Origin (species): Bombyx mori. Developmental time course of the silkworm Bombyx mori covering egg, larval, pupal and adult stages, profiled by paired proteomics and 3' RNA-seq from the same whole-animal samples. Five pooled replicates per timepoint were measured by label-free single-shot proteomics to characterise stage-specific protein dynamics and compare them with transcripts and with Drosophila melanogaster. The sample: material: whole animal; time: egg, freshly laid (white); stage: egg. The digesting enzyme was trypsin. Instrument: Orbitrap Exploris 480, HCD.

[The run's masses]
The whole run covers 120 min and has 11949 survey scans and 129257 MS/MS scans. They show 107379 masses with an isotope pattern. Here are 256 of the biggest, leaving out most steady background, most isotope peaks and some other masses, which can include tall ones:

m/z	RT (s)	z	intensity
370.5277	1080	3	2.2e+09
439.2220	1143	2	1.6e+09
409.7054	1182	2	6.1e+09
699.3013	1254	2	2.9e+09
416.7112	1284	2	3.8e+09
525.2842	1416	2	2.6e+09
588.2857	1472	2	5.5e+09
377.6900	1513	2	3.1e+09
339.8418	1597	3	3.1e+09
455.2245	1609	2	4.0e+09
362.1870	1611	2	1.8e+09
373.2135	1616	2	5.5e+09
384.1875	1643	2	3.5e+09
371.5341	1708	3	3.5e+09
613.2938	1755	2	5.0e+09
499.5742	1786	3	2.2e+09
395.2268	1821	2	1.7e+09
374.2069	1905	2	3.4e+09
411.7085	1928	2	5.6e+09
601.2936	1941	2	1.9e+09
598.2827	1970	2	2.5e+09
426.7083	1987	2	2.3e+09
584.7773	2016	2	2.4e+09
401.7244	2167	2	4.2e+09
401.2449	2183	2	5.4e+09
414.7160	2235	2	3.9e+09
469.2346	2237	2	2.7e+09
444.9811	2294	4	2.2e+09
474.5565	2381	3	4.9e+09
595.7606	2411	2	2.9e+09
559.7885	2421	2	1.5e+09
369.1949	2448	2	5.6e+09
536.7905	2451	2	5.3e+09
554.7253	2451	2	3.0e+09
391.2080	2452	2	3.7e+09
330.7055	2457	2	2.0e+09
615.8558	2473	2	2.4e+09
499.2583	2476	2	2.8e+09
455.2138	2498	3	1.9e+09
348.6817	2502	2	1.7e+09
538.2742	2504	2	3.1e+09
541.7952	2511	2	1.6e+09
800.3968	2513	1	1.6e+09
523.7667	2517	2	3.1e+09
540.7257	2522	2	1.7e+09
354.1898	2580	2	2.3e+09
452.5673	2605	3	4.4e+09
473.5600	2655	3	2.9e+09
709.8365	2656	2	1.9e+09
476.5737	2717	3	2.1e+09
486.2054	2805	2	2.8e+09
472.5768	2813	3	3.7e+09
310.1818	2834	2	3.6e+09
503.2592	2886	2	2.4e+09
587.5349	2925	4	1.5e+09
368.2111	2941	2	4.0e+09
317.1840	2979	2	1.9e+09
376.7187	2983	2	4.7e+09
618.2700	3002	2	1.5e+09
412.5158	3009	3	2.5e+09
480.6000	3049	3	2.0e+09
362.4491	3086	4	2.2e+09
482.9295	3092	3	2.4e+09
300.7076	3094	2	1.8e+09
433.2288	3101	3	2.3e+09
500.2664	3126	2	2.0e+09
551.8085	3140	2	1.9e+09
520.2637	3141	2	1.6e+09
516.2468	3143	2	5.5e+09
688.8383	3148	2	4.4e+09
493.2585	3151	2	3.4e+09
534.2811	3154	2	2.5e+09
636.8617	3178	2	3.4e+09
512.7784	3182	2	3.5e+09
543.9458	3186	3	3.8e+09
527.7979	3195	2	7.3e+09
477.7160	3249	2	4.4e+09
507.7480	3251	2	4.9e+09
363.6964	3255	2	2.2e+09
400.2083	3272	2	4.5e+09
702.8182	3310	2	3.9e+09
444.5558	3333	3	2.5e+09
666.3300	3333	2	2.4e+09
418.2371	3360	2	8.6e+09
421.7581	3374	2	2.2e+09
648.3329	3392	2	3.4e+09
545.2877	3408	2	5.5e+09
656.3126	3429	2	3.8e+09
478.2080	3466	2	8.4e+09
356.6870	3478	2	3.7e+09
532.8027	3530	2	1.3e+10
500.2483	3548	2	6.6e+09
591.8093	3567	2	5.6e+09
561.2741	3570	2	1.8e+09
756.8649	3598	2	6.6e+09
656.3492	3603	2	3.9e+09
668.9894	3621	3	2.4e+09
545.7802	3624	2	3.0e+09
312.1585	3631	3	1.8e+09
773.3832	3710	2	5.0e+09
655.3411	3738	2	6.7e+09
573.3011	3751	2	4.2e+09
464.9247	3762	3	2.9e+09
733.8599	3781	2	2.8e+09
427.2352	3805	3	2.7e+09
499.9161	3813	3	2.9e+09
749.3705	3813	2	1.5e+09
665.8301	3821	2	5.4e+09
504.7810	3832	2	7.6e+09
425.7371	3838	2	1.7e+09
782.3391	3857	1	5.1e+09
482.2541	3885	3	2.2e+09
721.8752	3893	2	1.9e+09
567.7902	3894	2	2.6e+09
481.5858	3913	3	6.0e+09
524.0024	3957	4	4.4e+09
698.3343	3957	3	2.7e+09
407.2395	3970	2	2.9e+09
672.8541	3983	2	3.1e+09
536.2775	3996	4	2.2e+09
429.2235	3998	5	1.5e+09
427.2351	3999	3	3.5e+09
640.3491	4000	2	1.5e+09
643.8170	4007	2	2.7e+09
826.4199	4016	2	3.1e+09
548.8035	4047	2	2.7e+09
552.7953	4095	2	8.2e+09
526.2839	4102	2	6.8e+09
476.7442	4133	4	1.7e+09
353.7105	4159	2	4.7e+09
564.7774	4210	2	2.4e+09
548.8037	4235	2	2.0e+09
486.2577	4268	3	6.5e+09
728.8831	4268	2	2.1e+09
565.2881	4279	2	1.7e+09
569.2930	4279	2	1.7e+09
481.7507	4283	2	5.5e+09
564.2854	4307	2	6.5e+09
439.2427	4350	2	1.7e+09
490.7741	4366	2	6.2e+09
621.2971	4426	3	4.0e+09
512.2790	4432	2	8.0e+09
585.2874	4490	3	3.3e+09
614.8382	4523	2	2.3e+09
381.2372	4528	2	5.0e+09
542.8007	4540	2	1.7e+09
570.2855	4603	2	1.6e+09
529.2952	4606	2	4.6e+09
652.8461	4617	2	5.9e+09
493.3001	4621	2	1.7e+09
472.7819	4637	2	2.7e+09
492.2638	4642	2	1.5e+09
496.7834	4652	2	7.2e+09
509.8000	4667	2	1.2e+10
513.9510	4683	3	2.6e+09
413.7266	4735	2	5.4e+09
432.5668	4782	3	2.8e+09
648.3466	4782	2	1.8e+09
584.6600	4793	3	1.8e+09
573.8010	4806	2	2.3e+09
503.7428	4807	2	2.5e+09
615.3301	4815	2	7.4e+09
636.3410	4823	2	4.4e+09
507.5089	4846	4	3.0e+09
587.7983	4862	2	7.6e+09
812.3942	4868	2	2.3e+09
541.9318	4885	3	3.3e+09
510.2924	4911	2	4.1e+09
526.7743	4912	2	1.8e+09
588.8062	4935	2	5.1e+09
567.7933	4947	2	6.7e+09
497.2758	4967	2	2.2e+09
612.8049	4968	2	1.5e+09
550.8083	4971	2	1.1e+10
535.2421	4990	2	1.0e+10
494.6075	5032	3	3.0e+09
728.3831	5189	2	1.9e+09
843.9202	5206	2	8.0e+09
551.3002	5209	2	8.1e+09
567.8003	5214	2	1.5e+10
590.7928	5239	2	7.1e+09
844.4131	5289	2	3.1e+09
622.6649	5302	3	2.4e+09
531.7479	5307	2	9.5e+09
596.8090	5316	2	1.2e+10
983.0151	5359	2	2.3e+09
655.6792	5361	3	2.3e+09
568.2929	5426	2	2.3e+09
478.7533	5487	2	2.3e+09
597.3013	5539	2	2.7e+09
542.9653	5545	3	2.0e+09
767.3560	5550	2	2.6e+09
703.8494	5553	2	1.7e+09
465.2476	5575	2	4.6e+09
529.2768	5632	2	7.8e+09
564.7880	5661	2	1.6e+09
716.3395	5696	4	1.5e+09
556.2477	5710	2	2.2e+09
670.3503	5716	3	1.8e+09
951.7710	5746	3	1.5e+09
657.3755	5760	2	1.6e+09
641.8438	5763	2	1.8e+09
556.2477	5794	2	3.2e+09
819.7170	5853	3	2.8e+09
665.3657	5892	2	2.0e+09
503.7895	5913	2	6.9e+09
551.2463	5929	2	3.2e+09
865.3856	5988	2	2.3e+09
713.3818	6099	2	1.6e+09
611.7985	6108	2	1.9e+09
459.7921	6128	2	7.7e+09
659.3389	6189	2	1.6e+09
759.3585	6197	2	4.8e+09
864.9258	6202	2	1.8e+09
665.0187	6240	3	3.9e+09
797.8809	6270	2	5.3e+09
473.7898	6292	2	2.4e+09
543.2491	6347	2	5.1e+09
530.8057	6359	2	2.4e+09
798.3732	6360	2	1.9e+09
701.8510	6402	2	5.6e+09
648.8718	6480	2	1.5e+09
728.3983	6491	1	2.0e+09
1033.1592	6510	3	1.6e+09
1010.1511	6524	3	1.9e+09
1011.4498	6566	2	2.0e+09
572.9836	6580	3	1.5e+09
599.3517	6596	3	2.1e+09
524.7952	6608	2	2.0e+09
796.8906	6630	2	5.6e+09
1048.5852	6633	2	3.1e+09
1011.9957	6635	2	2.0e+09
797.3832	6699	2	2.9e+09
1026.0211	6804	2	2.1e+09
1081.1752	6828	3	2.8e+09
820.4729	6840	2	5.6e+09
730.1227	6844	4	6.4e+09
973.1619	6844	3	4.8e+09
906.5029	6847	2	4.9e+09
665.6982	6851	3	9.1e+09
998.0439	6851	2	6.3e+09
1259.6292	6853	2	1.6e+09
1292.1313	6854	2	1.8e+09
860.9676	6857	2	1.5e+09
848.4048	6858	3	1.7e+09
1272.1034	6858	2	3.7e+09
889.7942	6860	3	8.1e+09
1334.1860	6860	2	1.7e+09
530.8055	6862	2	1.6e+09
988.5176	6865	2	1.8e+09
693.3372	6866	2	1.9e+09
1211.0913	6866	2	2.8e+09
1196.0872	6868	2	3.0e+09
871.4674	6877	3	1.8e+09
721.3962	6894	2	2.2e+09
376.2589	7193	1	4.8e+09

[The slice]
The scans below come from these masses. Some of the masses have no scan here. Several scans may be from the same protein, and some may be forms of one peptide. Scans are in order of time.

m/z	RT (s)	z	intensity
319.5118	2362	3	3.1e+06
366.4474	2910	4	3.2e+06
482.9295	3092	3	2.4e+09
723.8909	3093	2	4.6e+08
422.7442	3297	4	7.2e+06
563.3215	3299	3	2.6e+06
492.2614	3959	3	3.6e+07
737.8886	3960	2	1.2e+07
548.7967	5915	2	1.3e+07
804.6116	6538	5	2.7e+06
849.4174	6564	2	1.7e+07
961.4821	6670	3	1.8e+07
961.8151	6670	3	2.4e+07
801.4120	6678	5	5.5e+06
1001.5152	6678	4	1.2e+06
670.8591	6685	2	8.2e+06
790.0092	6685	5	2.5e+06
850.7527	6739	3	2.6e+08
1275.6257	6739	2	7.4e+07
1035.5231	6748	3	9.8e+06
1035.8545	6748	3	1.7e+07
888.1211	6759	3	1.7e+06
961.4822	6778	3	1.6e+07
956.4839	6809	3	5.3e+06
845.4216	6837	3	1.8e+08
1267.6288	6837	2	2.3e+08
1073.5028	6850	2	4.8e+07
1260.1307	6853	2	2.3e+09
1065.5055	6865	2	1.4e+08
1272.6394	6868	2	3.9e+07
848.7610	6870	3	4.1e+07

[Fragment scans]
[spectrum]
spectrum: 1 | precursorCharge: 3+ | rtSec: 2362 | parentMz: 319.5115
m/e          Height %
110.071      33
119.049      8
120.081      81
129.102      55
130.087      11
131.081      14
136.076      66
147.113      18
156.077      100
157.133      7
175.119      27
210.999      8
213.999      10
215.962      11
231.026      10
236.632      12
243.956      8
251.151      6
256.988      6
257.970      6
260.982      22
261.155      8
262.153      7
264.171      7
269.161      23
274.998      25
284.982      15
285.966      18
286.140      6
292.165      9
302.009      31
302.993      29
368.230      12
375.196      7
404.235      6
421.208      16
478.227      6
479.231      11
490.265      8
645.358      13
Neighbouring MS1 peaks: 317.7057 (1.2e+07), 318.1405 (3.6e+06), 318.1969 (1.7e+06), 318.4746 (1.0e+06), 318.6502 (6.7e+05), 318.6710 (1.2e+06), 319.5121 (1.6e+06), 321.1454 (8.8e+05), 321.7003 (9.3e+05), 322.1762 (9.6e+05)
Best match: YKEPAVIH
Chance of being right: 98%
Other candidates: nothing close
Fragment assignments:
156.08,y1
269.16,y2
368.23,y3
292.17,b2
421.21,b3
251.15,y2-H2O
264.17,a2
110.07,H immonium
136.08,Y immonium

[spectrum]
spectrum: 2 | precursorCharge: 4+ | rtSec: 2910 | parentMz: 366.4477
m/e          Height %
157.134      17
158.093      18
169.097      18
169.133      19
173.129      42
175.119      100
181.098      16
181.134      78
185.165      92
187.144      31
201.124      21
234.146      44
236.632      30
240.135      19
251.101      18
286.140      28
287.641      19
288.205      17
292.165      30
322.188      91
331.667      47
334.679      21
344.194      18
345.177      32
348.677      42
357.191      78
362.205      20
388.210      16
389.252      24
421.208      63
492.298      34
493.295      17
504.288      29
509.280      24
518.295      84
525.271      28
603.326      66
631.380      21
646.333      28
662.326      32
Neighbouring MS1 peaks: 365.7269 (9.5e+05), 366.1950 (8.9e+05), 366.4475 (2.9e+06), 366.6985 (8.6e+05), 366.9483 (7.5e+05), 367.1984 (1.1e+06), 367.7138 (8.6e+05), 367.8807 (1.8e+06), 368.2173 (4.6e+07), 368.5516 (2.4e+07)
Against scan 1, this peptide measures about 506.25 Da heavier. Recurring here: that scan's b2 and b3. Moved by the same mass: that scan's y1 to 662.33 (y5 here).
Best match: YKEPAVIH(ox)FQSK
Chance of being right: 70%
Other candidates: nothing close
Fragment assignments:
234.15,y2
362.21,y3
509.28,y4
662.33,y5
331.67,y5²⁺
388.21,y6²⁺
292.17,b2
421.21,b3
344.19,y3-H2O
345.18,y3-NH3

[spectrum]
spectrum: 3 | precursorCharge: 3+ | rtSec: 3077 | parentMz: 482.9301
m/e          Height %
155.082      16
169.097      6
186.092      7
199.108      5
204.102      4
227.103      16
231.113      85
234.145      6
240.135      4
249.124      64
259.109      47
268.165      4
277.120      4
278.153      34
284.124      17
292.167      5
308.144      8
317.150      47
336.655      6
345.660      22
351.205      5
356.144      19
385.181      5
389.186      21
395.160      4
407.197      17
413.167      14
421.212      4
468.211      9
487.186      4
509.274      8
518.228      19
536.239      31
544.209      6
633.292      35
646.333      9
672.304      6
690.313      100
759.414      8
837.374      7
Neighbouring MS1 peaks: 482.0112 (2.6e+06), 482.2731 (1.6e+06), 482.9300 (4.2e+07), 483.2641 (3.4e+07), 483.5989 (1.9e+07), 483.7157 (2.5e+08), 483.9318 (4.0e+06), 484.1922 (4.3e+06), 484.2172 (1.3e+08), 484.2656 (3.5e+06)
Compared with scan 1, the neutral mass is about 490.26 Da heavier. Recurring here: scan 1's b2 and b3. Shifted by that mass: that scan's y1 to 646.33 (y5 here), y2 to 759.41 (y6 here).
Best match: YKEPAVIHFQSK
Chance of being right: 90%
Other candidates: nothing close
Fragment assignments:
234.15,y2
509.27,y4
646.33,y5
759.41,y6
292.17,b2
421.21,b3
Likely interfering peptide: EFGPEEMK [z=2] - b2 277.12, y2 278.15, y3 407.20, y4 536.24, y5 633.29, y6 690.31

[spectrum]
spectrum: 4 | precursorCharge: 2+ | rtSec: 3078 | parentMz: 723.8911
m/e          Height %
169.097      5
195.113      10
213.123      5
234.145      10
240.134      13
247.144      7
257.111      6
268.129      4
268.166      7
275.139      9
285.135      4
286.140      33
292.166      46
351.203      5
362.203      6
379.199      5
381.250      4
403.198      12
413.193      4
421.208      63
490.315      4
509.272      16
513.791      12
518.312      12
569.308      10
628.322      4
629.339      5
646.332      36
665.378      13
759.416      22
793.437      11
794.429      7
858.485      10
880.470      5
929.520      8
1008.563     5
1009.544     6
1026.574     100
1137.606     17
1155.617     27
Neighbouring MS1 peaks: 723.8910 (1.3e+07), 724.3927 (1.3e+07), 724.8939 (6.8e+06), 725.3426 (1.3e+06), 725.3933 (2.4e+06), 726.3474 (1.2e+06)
Same neutral mass as scan 3, at another charge and at about the same time. Shared peaks include scan 3's b2, b3, y2, y4, y5 and y6.
Best match: YKEPAVIHFQSK
Chance of being right: 99%
Other candidates: nothing close
Fragment assignments:
234.15,y2
362.20,y3
509.27,y4
646.33,y5
759.42,y6
858.49,y7
929.52,y8
1026.57,y9
513.79,y9²⁺
1155.62,y10
292.17,b2
421.21,b3
628.32,y5-H2O
1008.56,y9-H2O
1009.54,y9-NH3
1137.61,y10-H2O
569.31,y10-H2O²⁺
275.14,b2-NH3
403.20,b3-H2O
169.10,internal PA
268.17,internal PAV
285.14,internal HF
381.25,internal PAVI
413.19,internal HFQ
518.31,internal PAVIH
665.38,internal PAVIHF

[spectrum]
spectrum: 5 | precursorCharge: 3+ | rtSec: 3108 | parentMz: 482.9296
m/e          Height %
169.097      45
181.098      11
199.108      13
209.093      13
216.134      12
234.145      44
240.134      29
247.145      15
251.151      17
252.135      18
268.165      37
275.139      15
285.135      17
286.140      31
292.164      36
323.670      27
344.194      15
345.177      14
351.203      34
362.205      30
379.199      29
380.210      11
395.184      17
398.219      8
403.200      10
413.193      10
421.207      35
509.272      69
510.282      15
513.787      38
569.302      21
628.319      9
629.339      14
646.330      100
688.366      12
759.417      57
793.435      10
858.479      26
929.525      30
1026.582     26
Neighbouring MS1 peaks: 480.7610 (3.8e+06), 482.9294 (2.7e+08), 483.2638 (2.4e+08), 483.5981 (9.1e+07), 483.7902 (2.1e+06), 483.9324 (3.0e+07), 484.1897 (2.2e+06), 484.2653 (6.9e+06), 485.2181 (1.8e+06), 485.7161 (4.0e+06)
The same neutral mass as scan 4, in a different charge state and at about the same time. Shared peaks include that scan's y3, y4, y5, y6, y7, y8, y9 and y9²⁺.
Best match: YKEPAVIHFQSK
Chance of being right: 99%
Other candidates: nothing close
Fragment assignments:
234.15,y2
362.21,y3
509.27,y4
646.33,y5
323.67,y5²⁺
759.42,y6
380.21,y6²⁺
858.48,y7
929.53,y8
1026.58,y9
513.79,y9²⁺
292.16,b2
421.21,b3
688.37,b6
216.13,y2-H2O
344.19,y3-H2O
345.18,y3-NH3
628.32,y5-H2O
569.30,y10-H2O²⁺
275.14,b2-NH3
403.20,b3-H2O
169.10,internal PA
251.15,internal IH
268.17,internal PAV
285.14,internal HF
398.22,internal IHF
413.19,internal HFQ

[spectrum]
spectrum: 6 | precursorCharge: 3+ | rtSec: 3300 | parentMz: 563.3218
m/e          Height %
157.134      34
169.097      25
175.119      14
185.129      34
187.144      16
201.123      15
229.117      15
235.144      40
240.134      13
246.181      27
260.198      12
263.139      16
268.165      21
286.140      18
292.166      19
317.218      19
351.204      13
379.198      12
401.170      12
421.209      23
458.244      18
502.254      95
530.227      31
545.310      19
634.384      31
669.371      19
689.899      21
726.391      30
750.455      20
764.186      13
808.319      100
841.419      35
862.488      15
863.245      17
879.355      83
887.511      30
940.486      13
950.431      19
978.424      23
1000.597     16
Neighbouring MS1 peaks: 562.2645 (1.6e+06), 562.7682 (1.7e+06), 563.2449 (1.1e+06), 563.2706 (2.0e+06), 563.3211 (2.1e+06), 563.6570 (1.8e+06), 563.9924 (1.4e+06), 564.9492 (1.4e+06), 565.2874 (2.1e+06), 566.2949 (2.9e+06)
Relative to scan 3, this peptide measures about 241.18 Da heavier. The peaks in common include that scan's b2 and b3. Shifted by that mass: that scan's y4 to 750.46 (y6 here), y5 to 887.51 (y7 here), y6 to 1000.60 (y8 here).
Best match: YKEPAVIHFQSKLK
Chance of being right: 90%
Other candidates: nothing close
Fragment assignments:
260.20,y2
750.46,y6
887.51,y7
1000.60,y8
634.38,y11²⁺
292.17,b2
421.21,b3
689.90,y12-H2O²⁺
Likely interfering peptide: ALVDGPGSGVPR [z=2] - y1 175.12, b2 185.13, y7 669.37, y8 726.39, y9 841.42, y10 940.49

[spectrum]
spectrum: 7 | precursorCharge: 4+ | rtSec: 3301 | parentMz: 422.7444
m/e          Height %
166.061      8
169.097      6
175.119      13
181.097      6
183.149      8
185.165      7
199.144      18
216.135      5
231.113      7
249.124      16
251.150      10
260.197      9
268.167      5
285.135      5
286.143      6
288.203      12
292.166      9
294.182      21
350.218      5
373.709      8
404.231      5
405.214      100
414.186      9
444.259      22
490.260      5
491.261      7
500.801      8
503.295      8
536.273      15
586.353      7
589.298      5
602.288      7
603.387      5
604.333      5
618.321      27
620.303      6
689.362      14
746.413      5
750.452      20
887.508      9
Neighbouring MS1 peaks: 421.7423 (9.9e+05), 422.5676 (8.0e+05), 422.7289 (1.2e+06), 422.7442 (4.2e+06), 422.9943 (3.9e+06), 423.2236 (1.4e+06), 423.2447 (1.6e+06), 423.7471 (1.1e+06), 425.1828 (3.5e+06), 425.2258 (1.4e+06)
The same neutral mass as scan 6, in a different charge state and at about the same time. Recurring here: that scan's b2, y2, y6 and y7.
Best match: YKEPAVIHFQSKLK
Chance of being right: 99%
Other candidates: nothing close
Fragment assignments:
260.20,y2
603.39,y5
750.45,y6
887.51,y7
444.26,y7²⁺
500.80,y8²⁺
292.17,b2
589.30,b5
405.21,b10³⁺
586.35,y5-NH3
169.10,internal PA
216.14,internal SK
251.15,internal IH
268.17,internal PAV
285.14,internal HF
350.22,internal VIH
491.26,internal FQSK

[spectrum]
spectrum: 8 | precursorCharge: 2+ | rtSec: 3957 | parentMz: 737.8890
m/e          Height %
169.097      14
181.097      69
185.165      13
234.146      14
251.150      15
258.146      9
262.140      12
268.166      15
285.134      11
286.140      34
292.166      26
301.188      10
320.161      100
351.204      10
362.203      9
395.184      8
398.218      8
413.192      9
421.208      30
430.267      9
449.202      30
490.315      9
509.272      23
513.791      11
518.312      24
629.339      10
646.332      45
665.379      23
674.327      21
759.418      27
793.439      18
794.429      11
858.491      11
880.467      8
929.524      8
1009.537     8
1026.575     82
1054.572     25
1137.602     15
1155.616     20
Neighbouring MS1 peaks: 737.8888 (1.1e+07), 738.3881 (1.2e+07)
Relative to scan 3, this peptide measures about 27.99 Da heavier. Recurring here: that scan's y2, y4, y5 and y6. Shifted by that mass: that scan's b2 to 320.16, b3 to 449.20.
Best match: YK(fo)EPAVIHFQSK
Chance of being right: 85%
Other candidates: nothing close
Fragment assignments:
234.15,y2
362.20,y3
509.27,y4
646.33,y5
759.42,y6
858.49,y7
929.52,y8
1026.58,y9
513.79,y9²⁺
1155.62,y10
320.16,b2
449.20,b3
1009.54,y9-NH3
1137.60,y10-H2O
292.17,a2
421.21,a3
169.10,internal PA
251.15,internal IH
258.15,internal K(fo)E-CO
268.17,internal PAV
285.13,internal HF
286.14,internal K(fo)E
398.22,internal IHF
413.19,internal HFQ
518.31,internal PAVIH
665.38,internal PAVIHF

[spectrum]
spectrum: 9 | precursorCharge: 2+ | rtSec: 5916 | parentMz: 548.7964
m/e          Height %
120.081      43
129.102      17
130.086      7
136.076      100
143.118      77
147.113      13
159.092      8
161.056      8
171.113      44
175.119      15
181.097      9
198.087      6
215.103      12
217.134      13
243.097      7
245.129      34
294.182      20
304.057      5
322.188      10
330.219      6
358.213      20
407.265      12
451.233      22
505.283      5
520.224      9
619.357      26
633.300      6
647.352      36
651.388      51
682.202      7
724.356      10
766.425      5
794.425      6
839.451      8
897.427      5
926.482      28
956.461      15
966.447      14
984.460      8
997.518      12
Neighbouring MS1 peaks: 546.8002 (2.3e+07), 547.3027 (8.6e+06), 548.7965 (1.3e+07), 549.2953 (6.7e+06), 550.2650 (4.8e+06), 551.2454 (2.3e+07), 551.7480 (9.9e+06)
Best match: VASGMPFIFK
Chance of being right: 99%
Other candidates: nothing close
Fragment assignments:
147.11,y1
294.18,y2
407.27,y3
651.39,y5
839.45,y7
926.48,y8
997.52,y9
171.11,b2
129.10,y1-H2O
130.09,y1-NH3
143.12,a2
217.13,internal PF-CO
245.13,internal PF
358.21,internal PFI
505.28,internal PFIF
120.08,F immonium

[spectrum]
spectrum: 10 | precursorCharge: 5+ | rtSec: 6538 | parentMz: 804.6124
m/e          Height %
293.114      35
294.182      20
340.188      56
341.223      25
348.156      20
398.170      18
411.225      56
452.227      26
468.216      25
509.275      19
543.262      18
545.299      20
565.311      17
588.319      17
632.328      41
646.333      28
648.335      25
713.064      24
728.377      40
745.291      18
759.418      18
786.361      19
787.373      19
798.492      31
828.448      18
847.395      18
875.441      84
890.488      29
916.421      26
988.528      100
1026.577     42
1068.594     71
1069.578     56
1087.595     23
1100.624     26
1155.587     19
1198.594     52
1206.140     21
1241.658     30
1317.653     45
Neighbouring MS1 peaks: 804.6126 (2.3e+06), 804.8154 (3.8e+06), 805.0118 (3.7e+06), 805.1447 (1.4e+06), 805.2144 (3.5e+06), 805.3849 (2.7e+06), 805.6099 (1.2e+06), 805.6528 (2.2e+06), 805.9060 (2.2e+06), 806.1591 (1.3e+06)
Best match: VYNQDQVSIM(ox)FPVASGMPFIFK(cam)YKEPAVIHFQSK
Chance of being right: 15%
Other candidates: VYNQDQVSIM(ox)FPVASGMPFIFKYK(cam)EPAVIHFQSK, 15%
Fragment assignments, taking the likeliest candidate:
509.28,y4
646.33,y5
759.42,y6
1026.58,y9
1068.59,y17²⁺
1206.14,y20²⁺
1241.66,y21²⁺
847.40,b7
916.42,b8-H2O
543.26,internal PVASGM

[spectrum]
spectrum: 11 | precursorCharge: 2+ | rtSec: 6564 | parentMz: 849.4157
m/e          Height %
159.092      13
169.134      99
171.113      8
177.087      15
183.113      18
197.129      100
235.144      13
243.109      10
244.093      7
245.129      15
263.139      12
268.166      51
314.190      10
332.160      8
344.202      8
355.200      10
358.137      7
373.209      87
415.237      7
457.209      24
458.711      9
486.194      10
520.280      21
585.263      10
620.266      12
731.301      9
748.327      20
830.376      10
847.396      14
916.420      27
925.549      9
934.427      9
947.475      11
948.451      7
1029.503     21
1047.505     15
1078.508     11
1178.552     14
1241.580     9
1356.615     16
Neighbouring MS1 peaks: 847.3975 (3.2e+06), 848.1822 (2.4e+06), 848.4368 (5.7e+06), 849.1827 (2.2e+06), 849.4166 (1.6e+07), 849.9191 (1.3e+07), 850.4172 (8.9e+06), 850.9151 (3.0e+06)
Best match: VYNQDQVSIMFPVAS
Chance of being right: 99%
Other candidates: nothing close
Fragment assignments:
177.09,y2
373.21,y4
520.28,y5
263.14,b2
620.27,b5
748.33,b6
847.40,b7
934.43,b8
1047.51,b9
1178.55,b10
355.20,y4-H2O
245.13,b2-H2O
731.30,b6-NH3
830.38,b7-NH3
916.42,b8-H2O
1029.50,b9-H2O
235.14,a2
169.13,internal PV-CO
171.11,internal VA
197.13,internal PV
243.11,internal NQ
244.09,internal QD
268.17,internal PVA
358.14,internal NQD
415.24,internal FPVA
486.19,internal NQDQ

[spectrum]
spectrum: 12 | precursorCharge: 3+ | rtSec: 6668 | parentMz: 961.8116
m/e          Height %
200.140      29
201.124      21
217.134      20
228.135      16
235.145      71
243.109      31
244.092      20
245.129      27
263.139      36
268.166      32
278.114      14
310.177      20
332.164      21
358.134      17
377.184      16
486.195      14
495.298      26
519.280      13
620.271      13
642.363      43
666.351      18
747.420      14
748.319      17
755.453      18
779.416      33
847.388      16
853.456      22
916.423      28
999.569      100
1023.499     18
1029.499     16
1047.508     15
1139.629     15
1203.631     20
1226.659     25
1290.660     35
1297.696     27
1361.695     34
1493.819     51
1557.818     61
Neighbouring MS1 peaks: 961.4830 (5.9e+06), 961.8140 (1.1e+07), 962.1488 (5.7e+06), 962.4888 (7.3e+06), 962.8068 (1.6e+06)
Best match: VYNQDQVSIMFPVASGM(ox)PFIFK(cm)YK
Chance of being right: 25%
Other candidates: VYNQDQVSIM(ox)FPVASGMPFIFK(cm)YK, 5%
Fragment assignments, taking the likeliest candidate:
310.18,y2
263.14,b2
377.18,b3
620.27,b5
748.32,b6
847.39,b7
1047.51,b9
245.13,b2-H2O
916.42,b8-H2O
1029.50,b9-H2O
235.15,a2
268.17,internal PVA
332.16,internal SIM
358.13,internal NQD
486.20,internal NQDQ

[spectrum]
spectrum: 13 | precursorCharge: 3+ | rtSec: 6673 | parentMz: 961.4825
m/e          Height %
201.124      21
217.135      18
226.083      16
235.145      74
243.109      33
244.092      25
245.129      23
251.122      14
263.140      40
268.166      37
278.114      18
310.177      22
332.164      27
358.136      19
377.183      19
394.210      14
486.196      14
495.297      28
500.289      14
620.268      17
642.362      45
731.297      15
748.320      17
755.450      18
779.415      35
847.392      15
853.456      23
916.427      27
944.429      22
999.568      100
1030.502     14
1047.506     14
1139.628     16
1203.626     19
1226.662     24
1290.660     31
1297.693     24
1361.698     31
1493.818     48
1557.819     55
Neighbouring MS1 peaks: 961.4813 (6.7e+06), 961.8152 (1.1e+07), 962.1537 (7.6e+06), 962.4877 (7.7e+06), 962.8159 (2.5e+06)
Compared with scan 11, this peptide measures about 1184.61 Da heavier. Recurring here: that scan's b2, b5, b7 and b9. Shifted by that mass: that scan's y2 to 1361.70 (y11 here), y4 to 1557.82 (y13 here).
Best match: VYNQDQVSIMFPVASGM(ox)PFIFK(cam)YK
Chance of being right: 90%
Other candidates: nothing close
Fragment assignments:
310.18,y2
495.30,y3
642.36,y4
755.45,y5
999.57,y7
500.29,y7²⁺
1203.63,y9
1290.66,y10
1361.70,y11
1557.82,y13
779.42,y13²⁺
263.14,b2
377.18,b3
620.27,b5
847.39,b7
1047.51,b9
1139.63,y9-CH4SO
1226.66,y10-CH4SO
1297.69,y11-CH4SO
1493.82,y13-CH4SO
245.13,b2-H2O
731.30,b6-NH3
916.43,b8-H2O
235.15,a2
201.12,internal SI
243.11,internal NQ
244.09,internal QD
268.17,internal PVA
278.11,internal YN
332.16,internal SIM
358.14,internal NQD
486.20,internal NQDQ

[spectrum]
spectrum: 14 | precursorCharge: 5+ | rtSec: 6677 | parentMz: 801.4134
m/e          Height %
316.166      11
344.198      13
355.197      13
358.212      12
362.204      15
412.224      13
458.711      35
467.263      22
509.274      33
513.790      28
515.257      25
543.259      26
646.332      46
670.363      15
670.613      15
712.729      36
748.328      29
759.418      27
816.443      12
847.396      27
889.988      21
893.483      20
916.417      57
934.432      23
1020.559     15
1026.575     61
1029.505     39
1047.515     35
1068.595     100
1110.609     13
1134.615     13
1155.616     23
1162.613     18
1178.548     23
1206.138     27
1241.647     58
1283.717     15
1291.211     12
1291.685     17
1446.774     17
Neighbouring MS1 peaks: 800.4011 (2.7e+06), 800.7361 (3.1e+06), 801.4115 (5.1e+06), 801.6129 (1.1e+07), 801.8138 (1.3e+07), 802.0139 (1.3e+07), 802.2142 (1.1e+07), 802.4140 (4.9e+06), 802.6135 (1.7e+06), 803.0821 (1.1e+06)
Against scan 11, this peptide measures about 2305.21 Da heavier. Recurring here: scan 11's b6, b7, b8, b9 and b10.
Best match: VYNQDQVSIMFPVASGMPFIFK(cam)YKEPAVIHFQSK
Chance of being right: 85%
Other candidates: nothing close
Fragment assignments:
362.20,y3
509.27,y4
646.33,y5
759.42,y6
1026.58,y9
513.79,y9²⁺
1155.62,y10
1283.72,y11
1446.77,y12
816.44,y13²⁺
889.99,y14²⁺
1068.60,y17²⁺
712.73,y17³⁺
1162.61,y19²⁺
1206.14,y20²⁺
1241.65,y21²⁺
893.48,y23³⁺
748.33,b6
847.40,b7
934.43,b8
1047.52,b9
1178.55,b10
344.20,y3-H2O
916.42,b8-H2O
1029.51,b9-H2O
355.20,internal KEP
358.21,internal PFI
543.26,internal PVASGM

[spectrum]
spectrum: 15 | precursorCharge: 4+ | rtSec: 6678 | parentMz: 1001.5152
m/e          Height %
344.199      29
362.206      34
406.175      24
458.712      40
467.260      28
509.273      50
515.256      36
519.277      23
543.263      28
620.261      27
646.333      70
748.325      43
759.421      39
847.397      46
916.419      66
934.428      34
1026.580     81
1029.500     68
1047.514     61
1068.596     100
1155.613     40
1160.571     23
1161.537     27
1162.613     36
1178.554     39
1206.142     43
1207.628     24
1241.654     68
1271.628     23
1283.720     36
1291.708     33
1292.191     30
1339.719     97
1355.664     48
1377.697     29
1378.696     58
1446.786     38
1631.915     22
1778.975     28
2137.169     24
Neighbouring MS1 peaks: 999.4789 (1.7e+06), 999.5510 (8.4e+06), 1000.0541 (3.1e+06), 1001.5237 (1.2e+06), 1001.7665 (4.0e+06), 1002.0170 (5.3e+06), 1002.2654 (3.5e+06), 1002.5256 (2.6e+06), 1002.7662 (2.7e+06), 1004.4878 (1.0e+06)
The same neutral mass as scan 14, at another charge and at about the same time. Recurring here: scan 14's y9, y10, y11, y12, y17²⁺, y19²⁺, y20²⁺ and y21²⁺.
Best match: VYNQDQVSIMFPVASGMPFIFK(cam)YKEPAVIHFQSK
Chance of being right: 85%
Other candidates: nothing close
Fragment assignments:
362.21,y3
509.27,y4
646.33,y5
759.42,y6
1026.58,y9
1155.61,y10
1283.72,y11
1446.79,y12
1631.92,y13
1778.98,y14
1068.60,y17²⁺
1162.61,y19²⁺
1206.14,y20²⁺
1241.65,y21²⁺
1339.72,y23²⁺
620.26,b5
748.33,b6
847.40,b7
934.43,b8
1047.51,b9
1178.55,b10
344.20,y3-H2O
916.42,b8-H2O
1029.50,b9-H2O
1161.54,b10-NH3
406.18,internal YNQ
543.26,internal PVASGM

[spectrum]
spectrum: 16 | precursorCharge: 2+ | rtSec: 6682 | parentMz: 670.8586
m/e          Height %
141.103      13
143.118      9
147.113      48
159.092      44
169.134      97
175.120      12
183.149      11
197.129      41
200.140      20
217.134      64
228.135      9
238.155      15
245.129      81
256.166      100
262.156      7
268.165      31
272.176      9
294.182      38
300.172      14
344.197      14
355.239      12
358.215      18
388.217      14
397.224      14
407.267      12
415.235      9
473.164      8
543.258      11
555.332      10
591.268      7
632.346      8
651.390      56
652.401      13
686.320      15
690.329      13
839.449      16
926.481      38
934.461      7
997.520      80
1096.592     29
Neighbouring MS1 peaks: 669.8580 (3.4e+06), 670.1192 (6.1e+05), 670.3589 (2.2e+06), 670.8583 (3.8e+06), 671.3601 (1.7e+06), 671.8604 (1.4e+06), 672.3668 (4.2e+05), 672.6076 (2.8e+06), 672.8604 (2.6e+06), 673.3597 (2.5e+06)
Relative to scan 9, this peptide measures about 244.12 Da heavier. Shared peaks include scan 9's y1, y2, y3, y5, y7, y8 and y9. Moved by the same mass: scan 9's b2 to 415.24 (b4 here).
Best match: FPVASGMPFIFK
Chance of being right: 99%
Other candidates: nothing close
Fragment assignments:
147.11,y1
294.18,y2
407.27,y3
651.39,y5
839.45,y7
926.48,y8
997.52,y9
1096.59,y10
245.13,b2
344.20,b3
415.24,b4
690.33,b7
934.46,b9
397.22,b4-H2O
217.13,a2
169.13,internal PV-CO
197.13,internal PV
268.17,internal PVA
358.22,internal PFI
543.26,internal PVASGM

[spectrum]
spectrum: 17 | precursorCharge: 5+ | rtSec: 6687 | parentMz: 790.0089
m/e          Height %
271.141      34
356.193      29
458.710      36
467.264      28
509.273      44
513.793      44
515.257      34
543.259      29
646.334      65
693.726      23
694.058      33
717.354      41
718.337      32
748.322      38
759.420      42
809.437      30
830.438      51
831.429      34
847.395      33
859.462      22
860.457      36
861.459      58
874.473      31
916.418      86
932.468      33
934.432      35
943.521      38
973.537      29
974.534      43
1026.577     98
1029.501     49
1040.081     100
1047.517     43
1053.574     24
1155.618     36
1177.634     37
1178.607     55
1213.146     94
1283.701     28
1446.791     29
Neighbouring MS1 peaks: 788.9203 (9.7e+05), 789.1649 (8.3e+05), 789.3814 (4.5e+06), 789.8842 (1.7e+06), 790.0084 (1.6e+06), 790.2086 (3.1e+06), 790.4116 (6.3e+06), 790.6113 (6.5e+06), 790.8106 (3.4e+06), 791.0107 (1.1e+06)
Against scan 14, this peptide measures about 57.02 Da lighter. Shared peaks include scan 14's y4, y5, y6, y9, y9²⁺, y10, y11 and y12. Moved by the same mass, divided by the ion's charge: scan 14's y17²⁺ to 1040.08, y17³⁺ to 693.73, y20²⁺ to 1177.63, y21²⁺ to 1213.15, y23³⁺ to 874.47.
Best match: VYNQDQVSIMFPVASGMPFIFKYKEPAVIHFQSK
Chance of being right: 90%
Other candidates: nothing close
Fragment assignments:
509.27,y4
646.33,y5
759.42,y6
1026.58,y9
513.79,y9²⁺
1155.62,y10
1283.70,y11
1446.79,y12
1040.08,y17²⁺
693.73,y17³⁺
1177.63,y20²⁺
1213.15,y21²⁺
874.47,y23³⁺
748.32,b6
847.40,b7
934.43,b8
1047.52,b9
916.42,b8-H2O
1029.50,b9-H2O
543.26,internal PVASGM
694.06,y17³⁺+i

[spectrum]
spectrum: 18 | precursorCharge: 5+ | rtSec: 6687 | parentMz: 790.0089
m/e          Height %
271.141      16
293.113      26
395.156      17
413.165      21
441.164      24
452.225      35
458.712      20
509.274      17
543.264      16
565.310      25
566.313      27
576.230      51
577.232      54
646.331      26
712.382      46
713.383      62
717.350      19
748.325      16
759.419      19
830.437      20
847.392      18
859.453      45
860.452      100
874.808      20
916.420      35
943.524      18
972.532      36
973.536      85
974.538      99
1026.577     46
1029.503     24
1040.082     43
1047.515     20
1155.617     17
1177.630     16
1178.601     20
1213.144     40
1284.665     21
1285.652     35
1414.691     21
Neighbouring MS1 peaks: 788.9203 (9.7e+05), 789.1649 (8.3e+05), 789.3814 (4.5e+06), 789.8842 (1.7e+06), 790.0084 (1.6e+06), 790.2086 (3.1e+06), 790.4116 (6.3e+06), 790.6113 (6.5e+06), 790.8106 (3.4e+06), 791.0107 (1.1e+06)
The same precursor as scan 17 and at about the same time. Shared peaks include scan 17's y4, y5, y6, y9, y10, y17²⁺, y20²⁺ and y21²⁺.
Best match: VYNQDQVSIMFPVASGMPFIFKYKEPAVIHFQSK
Chance of being right: 90%
Other candidates: nothing close
Fragment assignments:
509.27,y4
646.33,y5
759.42,y6
1026.58,y9
1155.62,y10
1040.08,y17²⁺
1177.63,y20²⁺
1213.14,y21²⁺
748.33,b6
847.39,b7
1047.52,b9
916.42,b8-H2O
1029.50,b9-H2O
543.26,internal PVASGM

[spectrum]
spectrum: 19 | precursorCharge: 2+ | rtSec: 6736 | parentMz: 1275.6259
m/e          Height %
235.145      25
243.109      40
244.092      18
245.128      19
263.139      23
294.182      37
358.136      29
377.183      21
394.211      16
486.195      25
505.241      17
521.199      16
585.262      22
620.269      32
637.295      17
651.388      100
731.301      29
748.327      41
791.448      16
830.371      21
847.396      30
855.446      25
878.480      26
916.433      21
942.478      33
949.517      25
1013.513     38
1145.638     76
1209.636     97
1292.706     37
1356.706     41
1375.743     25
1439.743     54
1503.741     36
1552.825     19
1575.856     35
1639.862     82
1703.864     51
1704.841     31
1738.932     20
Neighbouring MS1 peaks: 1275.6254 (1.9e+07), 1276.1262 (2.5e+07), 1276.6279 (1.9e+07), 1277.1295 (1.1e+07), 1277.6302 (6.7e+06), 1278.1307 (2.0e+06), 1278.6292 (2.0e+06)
Compared with scan 13, this peptide measures about 332.19 Da lighter. Recurring here: that scan's b2, b3, b5 and b7.
Best match: VYNQDQVSIM(ox)FPVASGM(ox)PFIFK
Chance of being right: 99%
Other candidates: nothing close
Fragment assignments:
294.18,y2
651.39,y5
855.45,y7
942.48,y8
1013.51,y9
1209.64,y11
1356.71,y12
1503.74,y13
1703.86,y15
263.14,b2
377.18,b3
505.24,b4
620.27,b5
748.33,b6
847.40,b7
791.45,y7-CH4SO
878.48,y8-CH4SO
949.52,y9-CH4SO
1145.64,y11-CH4SO
1292.71,y12-CH4SO
1439.74,y13-CH4SO
1552.83,y14-CH4SO
1639.86,y15-CH4SO
1738.93,y16-CH4SO
245.13,b2-H2O
731.30,b6-NH3
830.37,b7-NH3
235.15,a2
243.11,internal NQ
244.09,internal QD
358.14,internal NQD
486.20,internal NQDQ
521.20,internal YNQD

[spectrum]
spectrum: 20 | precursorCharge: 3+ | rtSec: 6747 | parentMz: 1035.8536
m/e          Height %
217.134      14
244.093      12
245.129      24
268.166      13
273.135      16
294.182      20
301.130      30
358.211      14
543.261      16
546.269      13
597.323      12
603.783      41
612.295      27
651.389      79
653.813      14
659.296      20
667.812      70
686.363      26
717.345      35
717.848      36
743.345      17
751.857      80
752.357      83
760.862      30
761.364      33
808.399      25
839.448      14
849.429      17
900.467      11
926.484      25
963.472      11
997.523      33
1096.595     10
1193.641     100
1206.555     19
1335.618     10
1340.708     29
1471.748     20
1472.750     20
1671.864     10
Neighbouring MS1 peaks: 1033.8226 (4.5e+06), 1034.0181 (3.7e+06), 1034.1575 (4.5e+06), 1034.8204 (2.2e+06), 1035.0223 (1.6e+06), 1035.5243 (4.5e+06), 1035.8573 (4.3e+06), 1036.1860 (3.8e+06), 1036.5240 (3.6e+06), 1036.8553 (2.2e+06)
Best match: HYTK(cm)VYNQDQVSIMFPVASGMPFIFK
Chance of being right: 35%
Other candidates: nothing close
Fragment assignments:
294.18,y2
651.39,y5
839.45,y7
926.48,y8
997.52,y9
1096.60,y10
1193.64,y11
597.32,y11²⁺
1340.71,y12
1471.75,y13
1671.86,y15
301.13,b2
1335.62,b10
717.85,b11²⁺
761.36,b12²⁺
659.30,b10-H2O²⁺
752.36,b12-H2O²⁺
273.14,a2
217.13,internal FP-CO
244.09,internal QD
245.13,internal FP
268.17,internal PVA
358.21,internal PFI
543.26,internal PVASGM
1472.75,y13+i

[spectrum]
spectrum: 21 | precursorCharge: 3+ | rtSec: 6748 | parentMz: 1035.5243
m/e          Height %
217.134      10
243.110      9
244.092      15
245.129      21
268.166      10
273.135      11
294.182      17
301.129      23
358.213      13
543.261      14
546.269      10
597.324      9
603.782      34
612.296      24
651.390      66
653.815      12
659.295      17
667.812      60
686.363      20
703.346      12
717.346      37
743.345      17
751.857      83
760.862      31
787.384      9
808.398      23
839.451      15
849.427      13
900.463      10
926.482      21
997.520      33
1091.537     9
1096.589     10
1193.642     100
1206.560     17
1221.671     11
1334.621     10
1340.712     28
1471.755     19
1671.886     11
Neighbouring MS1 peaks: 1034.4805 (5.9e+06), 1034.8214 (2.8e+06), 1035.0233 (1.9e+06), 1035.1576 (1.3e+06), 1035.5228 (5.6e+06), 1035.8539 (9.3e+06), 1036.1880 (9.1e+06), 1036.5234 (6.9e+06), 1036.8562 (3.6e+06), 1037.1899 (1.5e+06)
Best match: HYTK(cam)VYNQDQVSIMFPVASGMPFIFK
Chance of being right: 35%
Other candidates: nothing close
Fragment assignments:
294.18,y2
651.39,y5
839.45,y7
926.48,y8
997.52,y9
1096.59,y10
1193.64,y11
597.32,y11²⁺
1340.71,y12
1471.76,y13
301.13,b2
686.36,b5
849.43,b6
1091.54,b8
546.27,b8²⁺
1206.56,b9
603.78,b9²⁺
1334.62,b10
667.81,b10²⁺
717.35,b11²⁺
760.86,b12²⁺
659.30,b10-NH3²⁺
751.86,b12-H2O²⁺
808.40,b13-H2O²⁺
273.14,a2
217.13,internal FP-CO
243.11,internal NQ
244.09,internal QD
245.13,internal FP
268.17,internal PVA
358.21,internal PFI
543.26,internal PVASGM

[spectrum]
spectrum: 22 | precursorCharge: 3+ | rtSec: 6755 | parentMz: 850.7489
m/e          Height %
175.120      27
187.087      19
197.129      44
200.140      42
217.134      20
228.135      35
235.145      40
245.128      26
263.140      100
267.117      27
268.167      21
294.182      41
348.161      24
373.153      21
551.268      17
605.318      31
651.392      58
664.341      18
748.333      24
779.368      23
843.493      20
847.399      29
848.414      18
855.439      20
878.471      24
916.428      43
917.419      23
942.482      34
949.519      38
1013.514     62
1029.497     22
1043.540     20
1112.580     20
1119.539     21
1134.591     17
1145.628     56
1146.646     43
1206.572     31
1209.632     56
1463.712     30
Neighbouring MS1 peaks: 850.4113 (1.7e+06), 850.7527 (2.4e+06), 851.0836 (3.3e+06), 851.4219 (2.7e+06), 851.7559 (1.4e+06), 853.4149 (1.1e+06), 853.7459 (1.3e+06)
The same neutral mass as scan 19, at another charge and at about the same time. Recurring here: scan 19's b6, b7, y2, y5, y7, y8, y9 and y11.
Best match: VYNQDQVSIM(ox)FPVASGM(ox)PFIFK
Chance of being right: 90%
Other candidates: nothing close
Fragment assignments:
294.18,y2
651.39,y5
855.44,y7
942.48,y8
1013.51,y9
1112.58,y10
1209.63,y11
605.32,y11²⁺
263.14,b2
748.33,b6
847.40,b7
949.52,y9-CH4SO
245.13,b2-H2O
916.43,b8-H2O
1029.50,b9-H2O
235.15,a2
197.13,internal PV
200.14,internal QV-CO
228.14,internal QV
268.17,internal PVA
348.16,internal SIM(ox)

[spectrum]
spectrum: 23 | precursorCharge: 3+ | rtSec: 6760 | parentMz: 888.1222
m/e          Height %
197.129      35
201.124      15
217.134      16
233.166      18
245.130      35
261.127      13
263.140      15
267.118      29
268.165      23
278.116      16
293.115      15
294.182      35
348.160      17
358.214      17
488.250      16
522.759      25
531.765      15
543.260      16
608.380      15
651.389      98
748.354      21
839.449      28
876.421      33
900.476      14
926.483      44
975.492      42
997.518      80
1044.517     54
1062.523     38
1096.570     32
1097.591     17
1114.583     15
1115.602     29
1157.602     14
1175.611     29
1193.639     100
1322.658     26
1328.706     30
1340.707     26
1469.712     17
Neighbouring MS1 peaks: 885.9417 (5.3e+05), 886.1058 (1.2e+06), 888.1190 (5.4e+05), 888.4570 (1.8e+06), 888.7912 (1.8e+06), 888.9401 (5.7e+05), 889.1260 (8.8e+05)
Compared with scan 16, the neutral mass is about 1321.64 Da heavier. Recurring here: that scan's y2, y5, y7, y8 and y9.
Best match: KVYNQDQVSIM(ox)FPVASGMPFIFK
Chance of being right: 99%
Other candidates: nothing close
Fragment assignments:
294.18,y2
651.39,y5
839.45,y7
926.48,y8
997.52,y9
1193.64,y11
1340.71,y12
876.42,b7
975.49,b8
488.25,b8²⁺
1062.52,b9
531.77,b9²⁺
1175.61,b10
1469.71,b12
1044.52,b9-H2O
522.76,b9-H2O²⁺
1157.60,b10-H2O
197.13,internal PV
201.12,internal SI
217.13,internal FP-CO
245.13,internal FP
261.13,internal IM(ox)
263.14,internal VY
268.17,internal PVA
278.12,internal YN
348.16,internal SIM(ox)
358.21,internal PFI
543.26,internal PVASGM

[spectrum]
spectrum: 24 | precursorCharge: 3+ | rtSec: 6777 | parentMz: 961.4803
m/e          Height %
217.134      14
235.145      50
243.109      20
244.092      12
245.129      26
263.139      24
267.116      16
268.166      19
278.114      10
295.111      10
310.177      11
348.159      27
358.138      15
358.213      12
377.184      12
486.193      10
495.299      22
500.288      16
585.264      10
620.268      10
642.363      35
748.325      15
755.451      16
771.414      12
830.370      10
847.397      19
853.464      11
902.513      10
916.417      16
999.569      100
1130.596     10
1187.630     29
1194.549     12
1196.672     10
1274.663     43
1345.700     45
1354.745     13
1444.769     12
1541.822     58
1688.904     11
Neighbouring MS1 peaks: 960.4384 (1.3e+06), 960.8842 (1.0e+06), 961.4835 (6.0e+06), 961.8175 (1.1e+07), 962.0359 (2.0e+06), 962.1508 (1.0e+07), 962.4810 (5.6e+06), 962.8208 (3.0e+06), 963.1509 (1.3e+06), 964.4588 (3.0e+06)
Same precursor as scan 13, but 2 min later. A modification may sit on another residue here, which would move the fragments between the two sites. Recurring here: that scan's b5, b7, y2, y3, y4, y5, y7 and y7²⁺.
Best match: VYNQDQVSIM(ox)FPVASGMPFIFK(cam)YK
Chance of being right: 90%
Other candidates: nothing close
Fragment assignments:
310.18,y2
495.30,y3
642.36,y4
755.45,y5
902.51,y6
999.57,y7
500.29,y7²⁺
1187.63,y9
1274.66,y10
1345.70,y11
1444.77,y12
1541.82,y13
771.41,y13²⁺
1688.90,y14
263.14,b2
377.18,b3
620.27,b5
748.33,b6
847.40,b7
1194.55,b10
245.13,b2-H2O
830.37,b7-NH3
916.42,b8-H2O
235.15,a2
243.11,internal NQ
244.09,internal QD
267.12,internal M(ox)F-CO
268.17,internal PVA
278.11,internal YN
295.11,internal M(ox)F
348.16,internal SIM(ox)
358.14,internal NQD
358.21,internal PFI
486.19,internal NQDQ
853.46,internal PFIFK(cam)Y

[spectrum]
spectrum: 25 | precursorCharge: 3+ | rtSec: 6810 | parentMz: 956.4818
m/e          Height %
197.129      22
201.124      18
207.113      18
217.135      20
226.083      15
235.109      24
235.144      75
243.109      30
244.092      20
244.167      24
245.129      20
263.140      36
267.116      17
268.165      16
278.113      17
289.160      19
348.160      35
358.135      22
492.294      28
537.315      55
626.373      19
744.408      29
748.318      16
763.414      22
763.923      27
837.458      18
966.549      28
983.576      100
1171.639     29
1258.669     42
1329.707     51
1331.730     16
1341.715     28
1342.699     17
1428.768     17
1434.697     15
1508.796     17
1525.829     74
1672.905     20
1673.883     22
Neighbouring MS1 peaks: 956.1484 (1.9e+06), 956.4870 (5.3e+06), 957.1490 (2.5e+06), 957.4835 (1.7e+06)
Best match: unidentified

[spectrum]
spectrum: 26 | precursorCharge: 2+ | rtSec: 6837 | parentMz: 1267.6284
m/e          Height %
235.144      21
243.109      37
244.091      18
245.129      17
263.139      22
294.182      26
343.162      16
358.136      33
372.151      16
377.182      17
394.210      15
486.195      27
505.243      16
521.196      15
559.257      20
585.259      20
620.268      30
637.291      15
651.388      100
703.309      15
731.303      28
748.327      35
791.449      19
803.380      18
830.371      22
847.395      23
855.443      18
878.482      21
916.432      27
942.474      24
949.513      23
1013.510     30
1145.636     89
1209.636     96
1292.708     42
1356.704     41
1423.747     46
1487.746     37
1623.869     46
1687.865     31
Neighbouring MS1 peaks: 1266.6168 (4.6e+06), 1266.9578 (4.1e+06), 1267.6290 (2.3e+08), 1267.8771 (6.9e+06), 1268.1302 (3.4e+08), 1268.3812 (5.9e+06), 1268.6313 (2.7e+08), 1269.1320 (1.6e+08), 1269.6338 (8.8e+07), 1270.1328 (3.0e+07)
Compared with scan 22, the neutral mass is about 15.98 Da lighter. Recurring here: that scan's b6, b7, y2, y5, y7, y8, y9 and y11.
Best match: VYNQDQVSIMFPVASGM(ox)PFIFK
Chance of being right: 99%
Other candidates: nothing close
Fragment assignments:
294.18,y2
651.39,y5
855.44,y7
942.47,y8
1013.51,y9
1209.64,y11
1356.70,y12
1487.75,y13
1687.87,y15
263.14,b2
377.18,b3
505.24,b4
620.27,b5
748.33,b6
847.40,b7
791.45,y7-CH4SO
878.48,y8-CH4SO
949.51,y9-CH4SO
1145.64,y11-CH4SO
1292.71,y12-CH4SO
1423.75,y13-CH4SO
1623.87,y15-CH4SO
245.13,b2-H2O
731.30,b6-NH3
830.37,b7-NH3
235.14,a2
243.11,internal NQ
244.09,internal QD
343.16,internal DQV
358.14,internal NQD
372.15,internal QDQ
486.20,internal NQDQ
521.20,internal YNQD
559.26,internal PVASGM(ox)

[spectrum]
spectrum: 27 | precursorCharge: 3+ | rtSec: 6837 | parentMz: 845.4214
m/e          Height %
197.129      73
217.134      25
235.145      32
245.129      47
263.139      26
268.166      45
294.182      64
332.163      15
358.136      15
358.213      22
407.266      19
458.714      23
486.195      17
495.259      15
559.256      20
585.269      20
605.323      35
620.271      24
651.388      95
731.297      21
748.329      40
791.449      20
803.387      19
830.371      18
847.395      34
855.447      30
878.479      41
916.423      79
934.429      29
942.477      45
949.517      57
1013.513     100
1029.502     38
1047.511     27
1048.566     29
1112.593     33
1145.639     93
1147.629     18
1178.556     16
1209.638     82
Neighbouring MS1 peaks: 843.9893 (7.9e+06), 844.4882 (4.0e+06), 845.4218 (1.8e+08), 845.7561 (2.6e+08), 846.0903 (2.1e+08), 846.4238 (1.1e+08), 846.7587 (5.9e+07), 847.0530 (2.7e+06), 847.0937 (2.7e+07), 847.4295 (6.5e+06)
Same neutral mass as scan 26, at another charge and at about the same time. Shared peaks include that scan's b6, b7, y2, y5, y7, y8, y9 and y11.
Best match: VYNQDQVSIMFPVASGM(ox)PFIFK
Chance of being right: 99%
Other candidates: nothing close
Fragment assignments:
294.18,y2
407.27,y3
651.39,y5
855.45,y7
942.48,y8
1013.51,y9
1112.59,y10
1209.64,y11
605.32,y11²⁺
263.14,b2
620.27,b5
748.33,b6
847.40,b7
934.43,b8
1047.51,b9
1178.56,b10
791.45,y7-CH4SO
878.48,y8-CH4SO
949.52,y9-CH4SO
1145.64,y11-CH4SO
245.13,b2-H2O
731.30,b6-NH3
830.37,b7-NH3
916.42,b8-H2O
1029.50,b9-H2O
235.15,a2
197.13,internal PV
268.17,internal PVA
332.16,internal SIM
358.14,internal NQD
358.21,internal PFI
486.20,internal NQDQ
559.26,internal PVASGM(ox)

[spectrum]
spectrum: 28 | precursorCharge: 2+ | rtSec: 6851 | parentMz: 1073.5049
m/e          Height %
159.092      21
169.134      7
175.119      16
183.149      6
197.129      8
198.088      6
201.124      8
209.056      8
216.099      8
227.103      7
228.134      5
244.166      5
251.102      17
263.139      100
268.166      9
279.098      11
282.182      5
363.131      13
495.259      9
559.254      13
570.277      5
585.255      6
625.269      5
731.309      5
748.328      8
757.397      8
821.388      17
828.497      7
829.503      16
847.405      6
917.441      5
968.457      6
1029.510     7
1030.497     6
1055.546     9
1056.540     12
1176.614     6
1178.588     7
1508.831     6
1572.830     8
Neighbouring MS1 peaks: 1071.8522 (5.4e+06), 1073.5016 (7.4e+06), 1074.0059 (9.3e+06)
Relative to scan 26, this peptide measures about 388.25 Da lighter. Recurring here: that scan's b2 and b6. Moved by the same mass: scan 26's y9 to 625.27 (y6 here), y11 to 821.39 (y8 here), y12 to 968.46 (y9 here).
Best match: VYNQDQVSIMFPVASGM(ox)PF
Chance of being right: 90%
Other candidates: nothing close
Fragment assignments:
625.27,y6
821.39,y8
968.46,y9
263.14,b2
748.33,b6
1029.51,b9-H2O
198.09,internal ASG-H2O
216.10,internal ASG
268.17,internal PVA
559.25,internal PVASGM(ox)

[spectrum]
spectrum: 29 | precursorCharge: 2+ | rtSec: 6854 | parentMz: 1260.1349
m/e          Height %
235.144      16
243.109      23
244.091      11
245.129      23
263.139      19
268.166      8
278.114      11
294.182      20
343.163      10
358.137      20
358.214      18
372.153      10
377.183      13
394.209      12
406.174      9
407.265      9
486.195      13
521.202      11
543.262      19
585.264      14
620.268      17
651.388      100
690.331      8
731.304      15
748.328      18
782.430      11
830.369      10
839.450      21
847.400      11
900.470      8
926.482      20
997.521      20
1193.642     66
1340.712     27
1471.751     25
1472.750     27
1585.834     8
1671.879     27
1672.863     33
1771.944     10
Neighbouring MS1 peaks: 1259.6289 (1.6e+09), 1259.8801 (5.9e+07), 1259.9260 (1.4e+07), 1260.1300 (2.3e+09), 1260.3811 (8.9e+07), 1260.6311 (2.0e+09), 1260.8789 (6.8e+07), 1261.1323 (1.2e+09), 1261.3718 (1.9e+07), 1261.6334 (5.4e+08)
Best match: VYNQDQVSIMFPVASGMPFIFK at M+1
Chance of being right: 99%
Other candidates: nothing close
Fragment assignments:
294.18,y2
407.27,y3
651.39,y5
782.43,y6
839.45,y7
926.48,y8
997.52,y9
1193.64,y11
1340.71,y12
1471.75,y13
1671.88,y15
263.14,b2
377.18,b3
620.27,b5
748.33,b6
847.40,b7
245.13,b2-H2O
731.30,b6-NH3
830.37,b7-NH3
235.14,a2
243.11,internal NQ
244.09,internal QD
268.17,internal PVA
278.11,internal YN
343.16,internal DQV
358.14,internal NQD
358.21,internal PFI
372.15,internal QDQ
406.17,internal YNQ
486.20,internal NQDQ
521.20,internal YNQD
543.26,internal PVASGM
1472.75,y13+i

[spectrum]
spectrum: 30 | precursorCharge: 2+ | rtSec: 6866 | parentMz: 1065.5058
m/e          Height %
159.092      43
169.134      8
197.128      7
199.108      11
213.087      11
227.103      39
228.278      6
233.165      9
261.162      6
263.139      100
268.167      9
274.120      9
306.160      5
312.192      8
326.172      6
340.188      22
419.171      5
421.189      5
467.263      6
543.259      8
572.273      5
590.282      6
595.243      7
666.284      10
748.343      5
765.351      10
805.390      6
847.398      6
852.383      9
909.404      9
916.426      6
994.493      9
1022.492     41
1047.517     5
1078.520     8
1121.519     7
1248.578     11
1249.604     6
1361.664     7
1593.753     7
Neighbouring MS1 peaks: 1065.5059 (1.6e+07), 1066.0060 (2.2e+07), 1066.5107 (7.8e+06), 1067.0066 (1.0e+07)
Against scan 11, this peptide measures about 432.18 Da heavier. Recurring here: that scan's b2, b7 and b9. Moved by the same mass: that scan's y4 to 805.39 (y8 here).
Best match: VYNQDQVSIMFPVASGMPF
Chance of being right: 60%
Other candidates: nothing close
Fragment assignments:
805.39,y8
263.14,b2
847.40,b7
1047.52,b9
916.43,b8-H2O
268.17,internal PVA
543.26,internal PVASGM

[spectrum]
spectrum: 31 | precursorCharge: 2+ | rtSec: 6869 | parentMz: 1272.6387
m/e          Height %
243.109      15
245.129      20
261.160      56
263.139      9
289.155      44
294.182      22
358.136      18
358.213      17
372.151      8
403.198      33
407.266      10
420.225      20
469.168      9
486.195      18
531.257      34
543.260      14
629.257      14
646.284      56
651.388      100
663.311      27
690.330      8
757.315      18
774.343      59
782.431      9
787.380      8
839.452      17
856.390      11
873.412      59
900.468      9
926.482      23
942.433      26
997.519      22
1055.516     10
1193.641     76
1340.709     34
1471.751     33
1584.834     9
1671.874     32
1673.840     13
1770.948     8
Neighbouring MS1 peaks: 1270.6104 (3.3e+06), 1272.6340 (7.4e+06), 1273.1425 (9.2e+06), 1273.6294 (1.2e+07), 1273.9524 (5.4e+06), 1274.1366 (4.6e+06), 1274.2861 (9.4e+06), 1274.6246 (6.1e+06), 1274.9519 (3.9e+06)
Relative to scan 27, this peptide measures about 10.02 Da heavier. The peaks in common include scan 27's y2, y3 and y5.
Best match: (+26)-VYNQDQVSIMFPVASGMPFIFK
Chance of being right: 85%
Other candidates: nothing close
Fragment assignments:
294.18,y2
407.27,y3
651.39,y5
782.43,y6
839.45,y7
926.48,y8
997.52,y9
1193.64,y11
1340.71,y12
1471.75,y13
1584.83,y14
1671.87,y15
1770.95,y16
289.16,b2
403.20,b3
531.26,b4
646.28,b5
774.34,b6
873.41,b7
629.26,b5-NH3
757.32,b6-NH3
856.39,b7-NH3
942.43,b8-H2O
1055.52,b9-H2O
261.16,a2
243.11,internal NQ
245.13,internal FP
358.14,internal NQD
358.21,internal PFI
372.15,internal QDQ
486.20,internal NQDQ
543.26,internal PVASGM

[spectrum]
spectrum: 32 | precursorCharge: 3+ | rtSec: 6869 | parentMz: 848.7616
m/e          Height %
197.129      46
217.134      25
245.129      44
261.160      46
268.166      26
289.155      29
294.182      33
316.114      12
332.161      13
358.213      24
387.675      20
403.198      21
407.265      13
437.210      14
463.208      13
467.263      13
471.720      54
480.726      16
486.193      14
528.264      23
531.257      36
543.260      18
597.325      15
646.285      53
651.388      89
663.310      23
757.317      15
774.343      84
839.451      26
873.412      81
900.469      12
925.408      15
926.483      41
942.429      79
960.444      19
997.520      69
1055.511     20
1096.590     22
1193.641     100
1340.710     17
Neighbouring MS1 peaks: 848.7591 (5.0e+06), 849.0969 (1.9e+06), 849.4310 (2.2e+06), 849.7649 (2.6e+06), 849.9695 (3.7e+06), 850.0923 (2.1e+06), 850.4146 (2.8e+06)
The same neutral mass as scan 31, at another charge and at about the same time. The peaks in common include scan 31's y2, y3, y5, y7, y8, y9, y11 and y12.
Best match: (+26)-VYNQDQVSIMFPVASGMPFIFK
Chance of being right: 90%
Other candidates: nothing close
Fragment assignments:
294.18,y2
407.27,y3
651.39,y5
839.45,y7
926.48,y8
997.52,y9
1096.59,y10
1193.64,y11
597.33,y11²⁺
1340.71,y12
289.16,b2
403.20,b3
531.26,b4
646.29,b5
774.34,b6
873.41,b7
960.44,b8
757.32,b6-NH3
942.43,b8-H2O
1055.51,b9-H2O
261.16,a2
197.13,internal PV
217.13,internal FP-CO
245.13,internal FP
268.17,internal PVA
358.21,internal PFI
486.19,internal NQDQ
543.26,internal PVASGM

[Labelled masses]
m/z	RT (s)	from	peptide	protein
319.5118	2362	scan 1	YKEPAVIH	VG
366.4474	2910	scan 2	YKEPAVIH(ox)FQSK (uncertain)	VG, if the peptide is right
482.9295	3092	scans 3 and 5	YKEPAVIHFQSK	VG
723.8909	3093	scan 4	YKEPAVIHFQSK	VG
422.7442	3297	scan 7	YKEPAVIHFQSKLK	VG
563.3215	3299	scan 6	YKEPAVIHFQSKLK	VG
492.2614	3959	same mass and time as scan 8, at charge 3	YK(fo)EPAVIHFQSK	VG
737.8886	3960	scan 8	YK(fo)EPAVIHFQSK	VG
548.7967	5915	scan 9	VASGMPFIFK	VG
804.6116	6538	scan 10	VYNQDQVSIM(ox)FPVASGMPFIFK(cam)YKEPAVIHFQSK (only a guess)	VG, if the peptide is right
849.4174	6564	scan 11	VYNQDQVSIMFPVAS	VG
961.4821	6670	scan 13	VYNQDQVSIMFPVASGM(ox)PFIFK(cam)YK	VG
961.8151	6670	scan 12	VYNQDQVSIMFPVASGM(ox)PFIFK(cm)YK (only a guess)	VG, if the peptide is right
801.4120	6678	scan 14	VYNQDQVSIMFPVASGMPFIFK(cam)YKEPAVIHFQSK	VG
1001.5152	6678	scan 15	VYNQDQVSIMFPVASGMPFIFK(cam)YKEPAVIHFQSK	VG
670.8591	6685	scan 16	FPVASGMPFIFK	VG
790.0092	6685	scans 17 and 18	VYNQDQVSIMFPVASGMPFIFKYKEPAVIHFQSK	VG
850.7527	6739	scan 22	VYNQDQVSIM(ox)FPVASGM(ox)PFIFK	VG
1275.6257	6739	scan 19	VYNQDQVSIM(ox)FPVASGM(ox)PFIFK	VG
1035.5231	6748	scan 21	HYTK(cam)VYNQDQVSIMFPVASGMPFIFK (only a guess)	VG, if the peptide is right
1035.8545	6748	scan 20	HYTK(cm)VYNQDQVSIMFPVASGMPFIFK (only a guess)	VG, if the peptide is right
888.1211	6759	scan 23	KVYNQDQVSIM(ox)FPVASGMPFIFK	VG
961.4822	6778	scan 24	VYNQDQVSIM(ox)FPVASGMPFIFK(cam)YK	VG
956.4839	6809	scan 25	unassigned	-
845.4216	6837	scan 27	VYNQDQVSIMFPVASGM(ox)PFIFK	VG
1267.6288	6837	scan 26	VYNQDQVSIMFPVASGM(ox)PFIFK	VG
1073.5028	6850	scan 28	VYNQDQVSIMFPVASGM(ox)PF	VG
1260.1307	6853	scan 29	VYNQDQVSIMFPVASGMPFIFK at M+1	VG
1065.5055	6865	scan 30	VYNQDQVSIMFPVASGMPF (uncertain)	VG, if the peptide is right
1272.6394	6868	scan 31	(+26)-VYNQDQVSIMFPVASGMPFIFK	VG
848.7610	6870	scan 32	(+26)-VYNQDQVSIMFPVASGMPFIFK	VG

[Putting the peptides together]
- Scans 1, 3, 4, 5, 6, 7, 8, 9, 11, 13, 14, 15, 16, 17, 18, 19, 22, 23, 24, 26, 27, 28, 29, 31 and 32: 11 peptides of Vitellogenin (VG, Q27309). These scans cover residues 924-960 of its 1782 residues. Scans 2, 10, 12, 20, 21 and 30 may belong here too.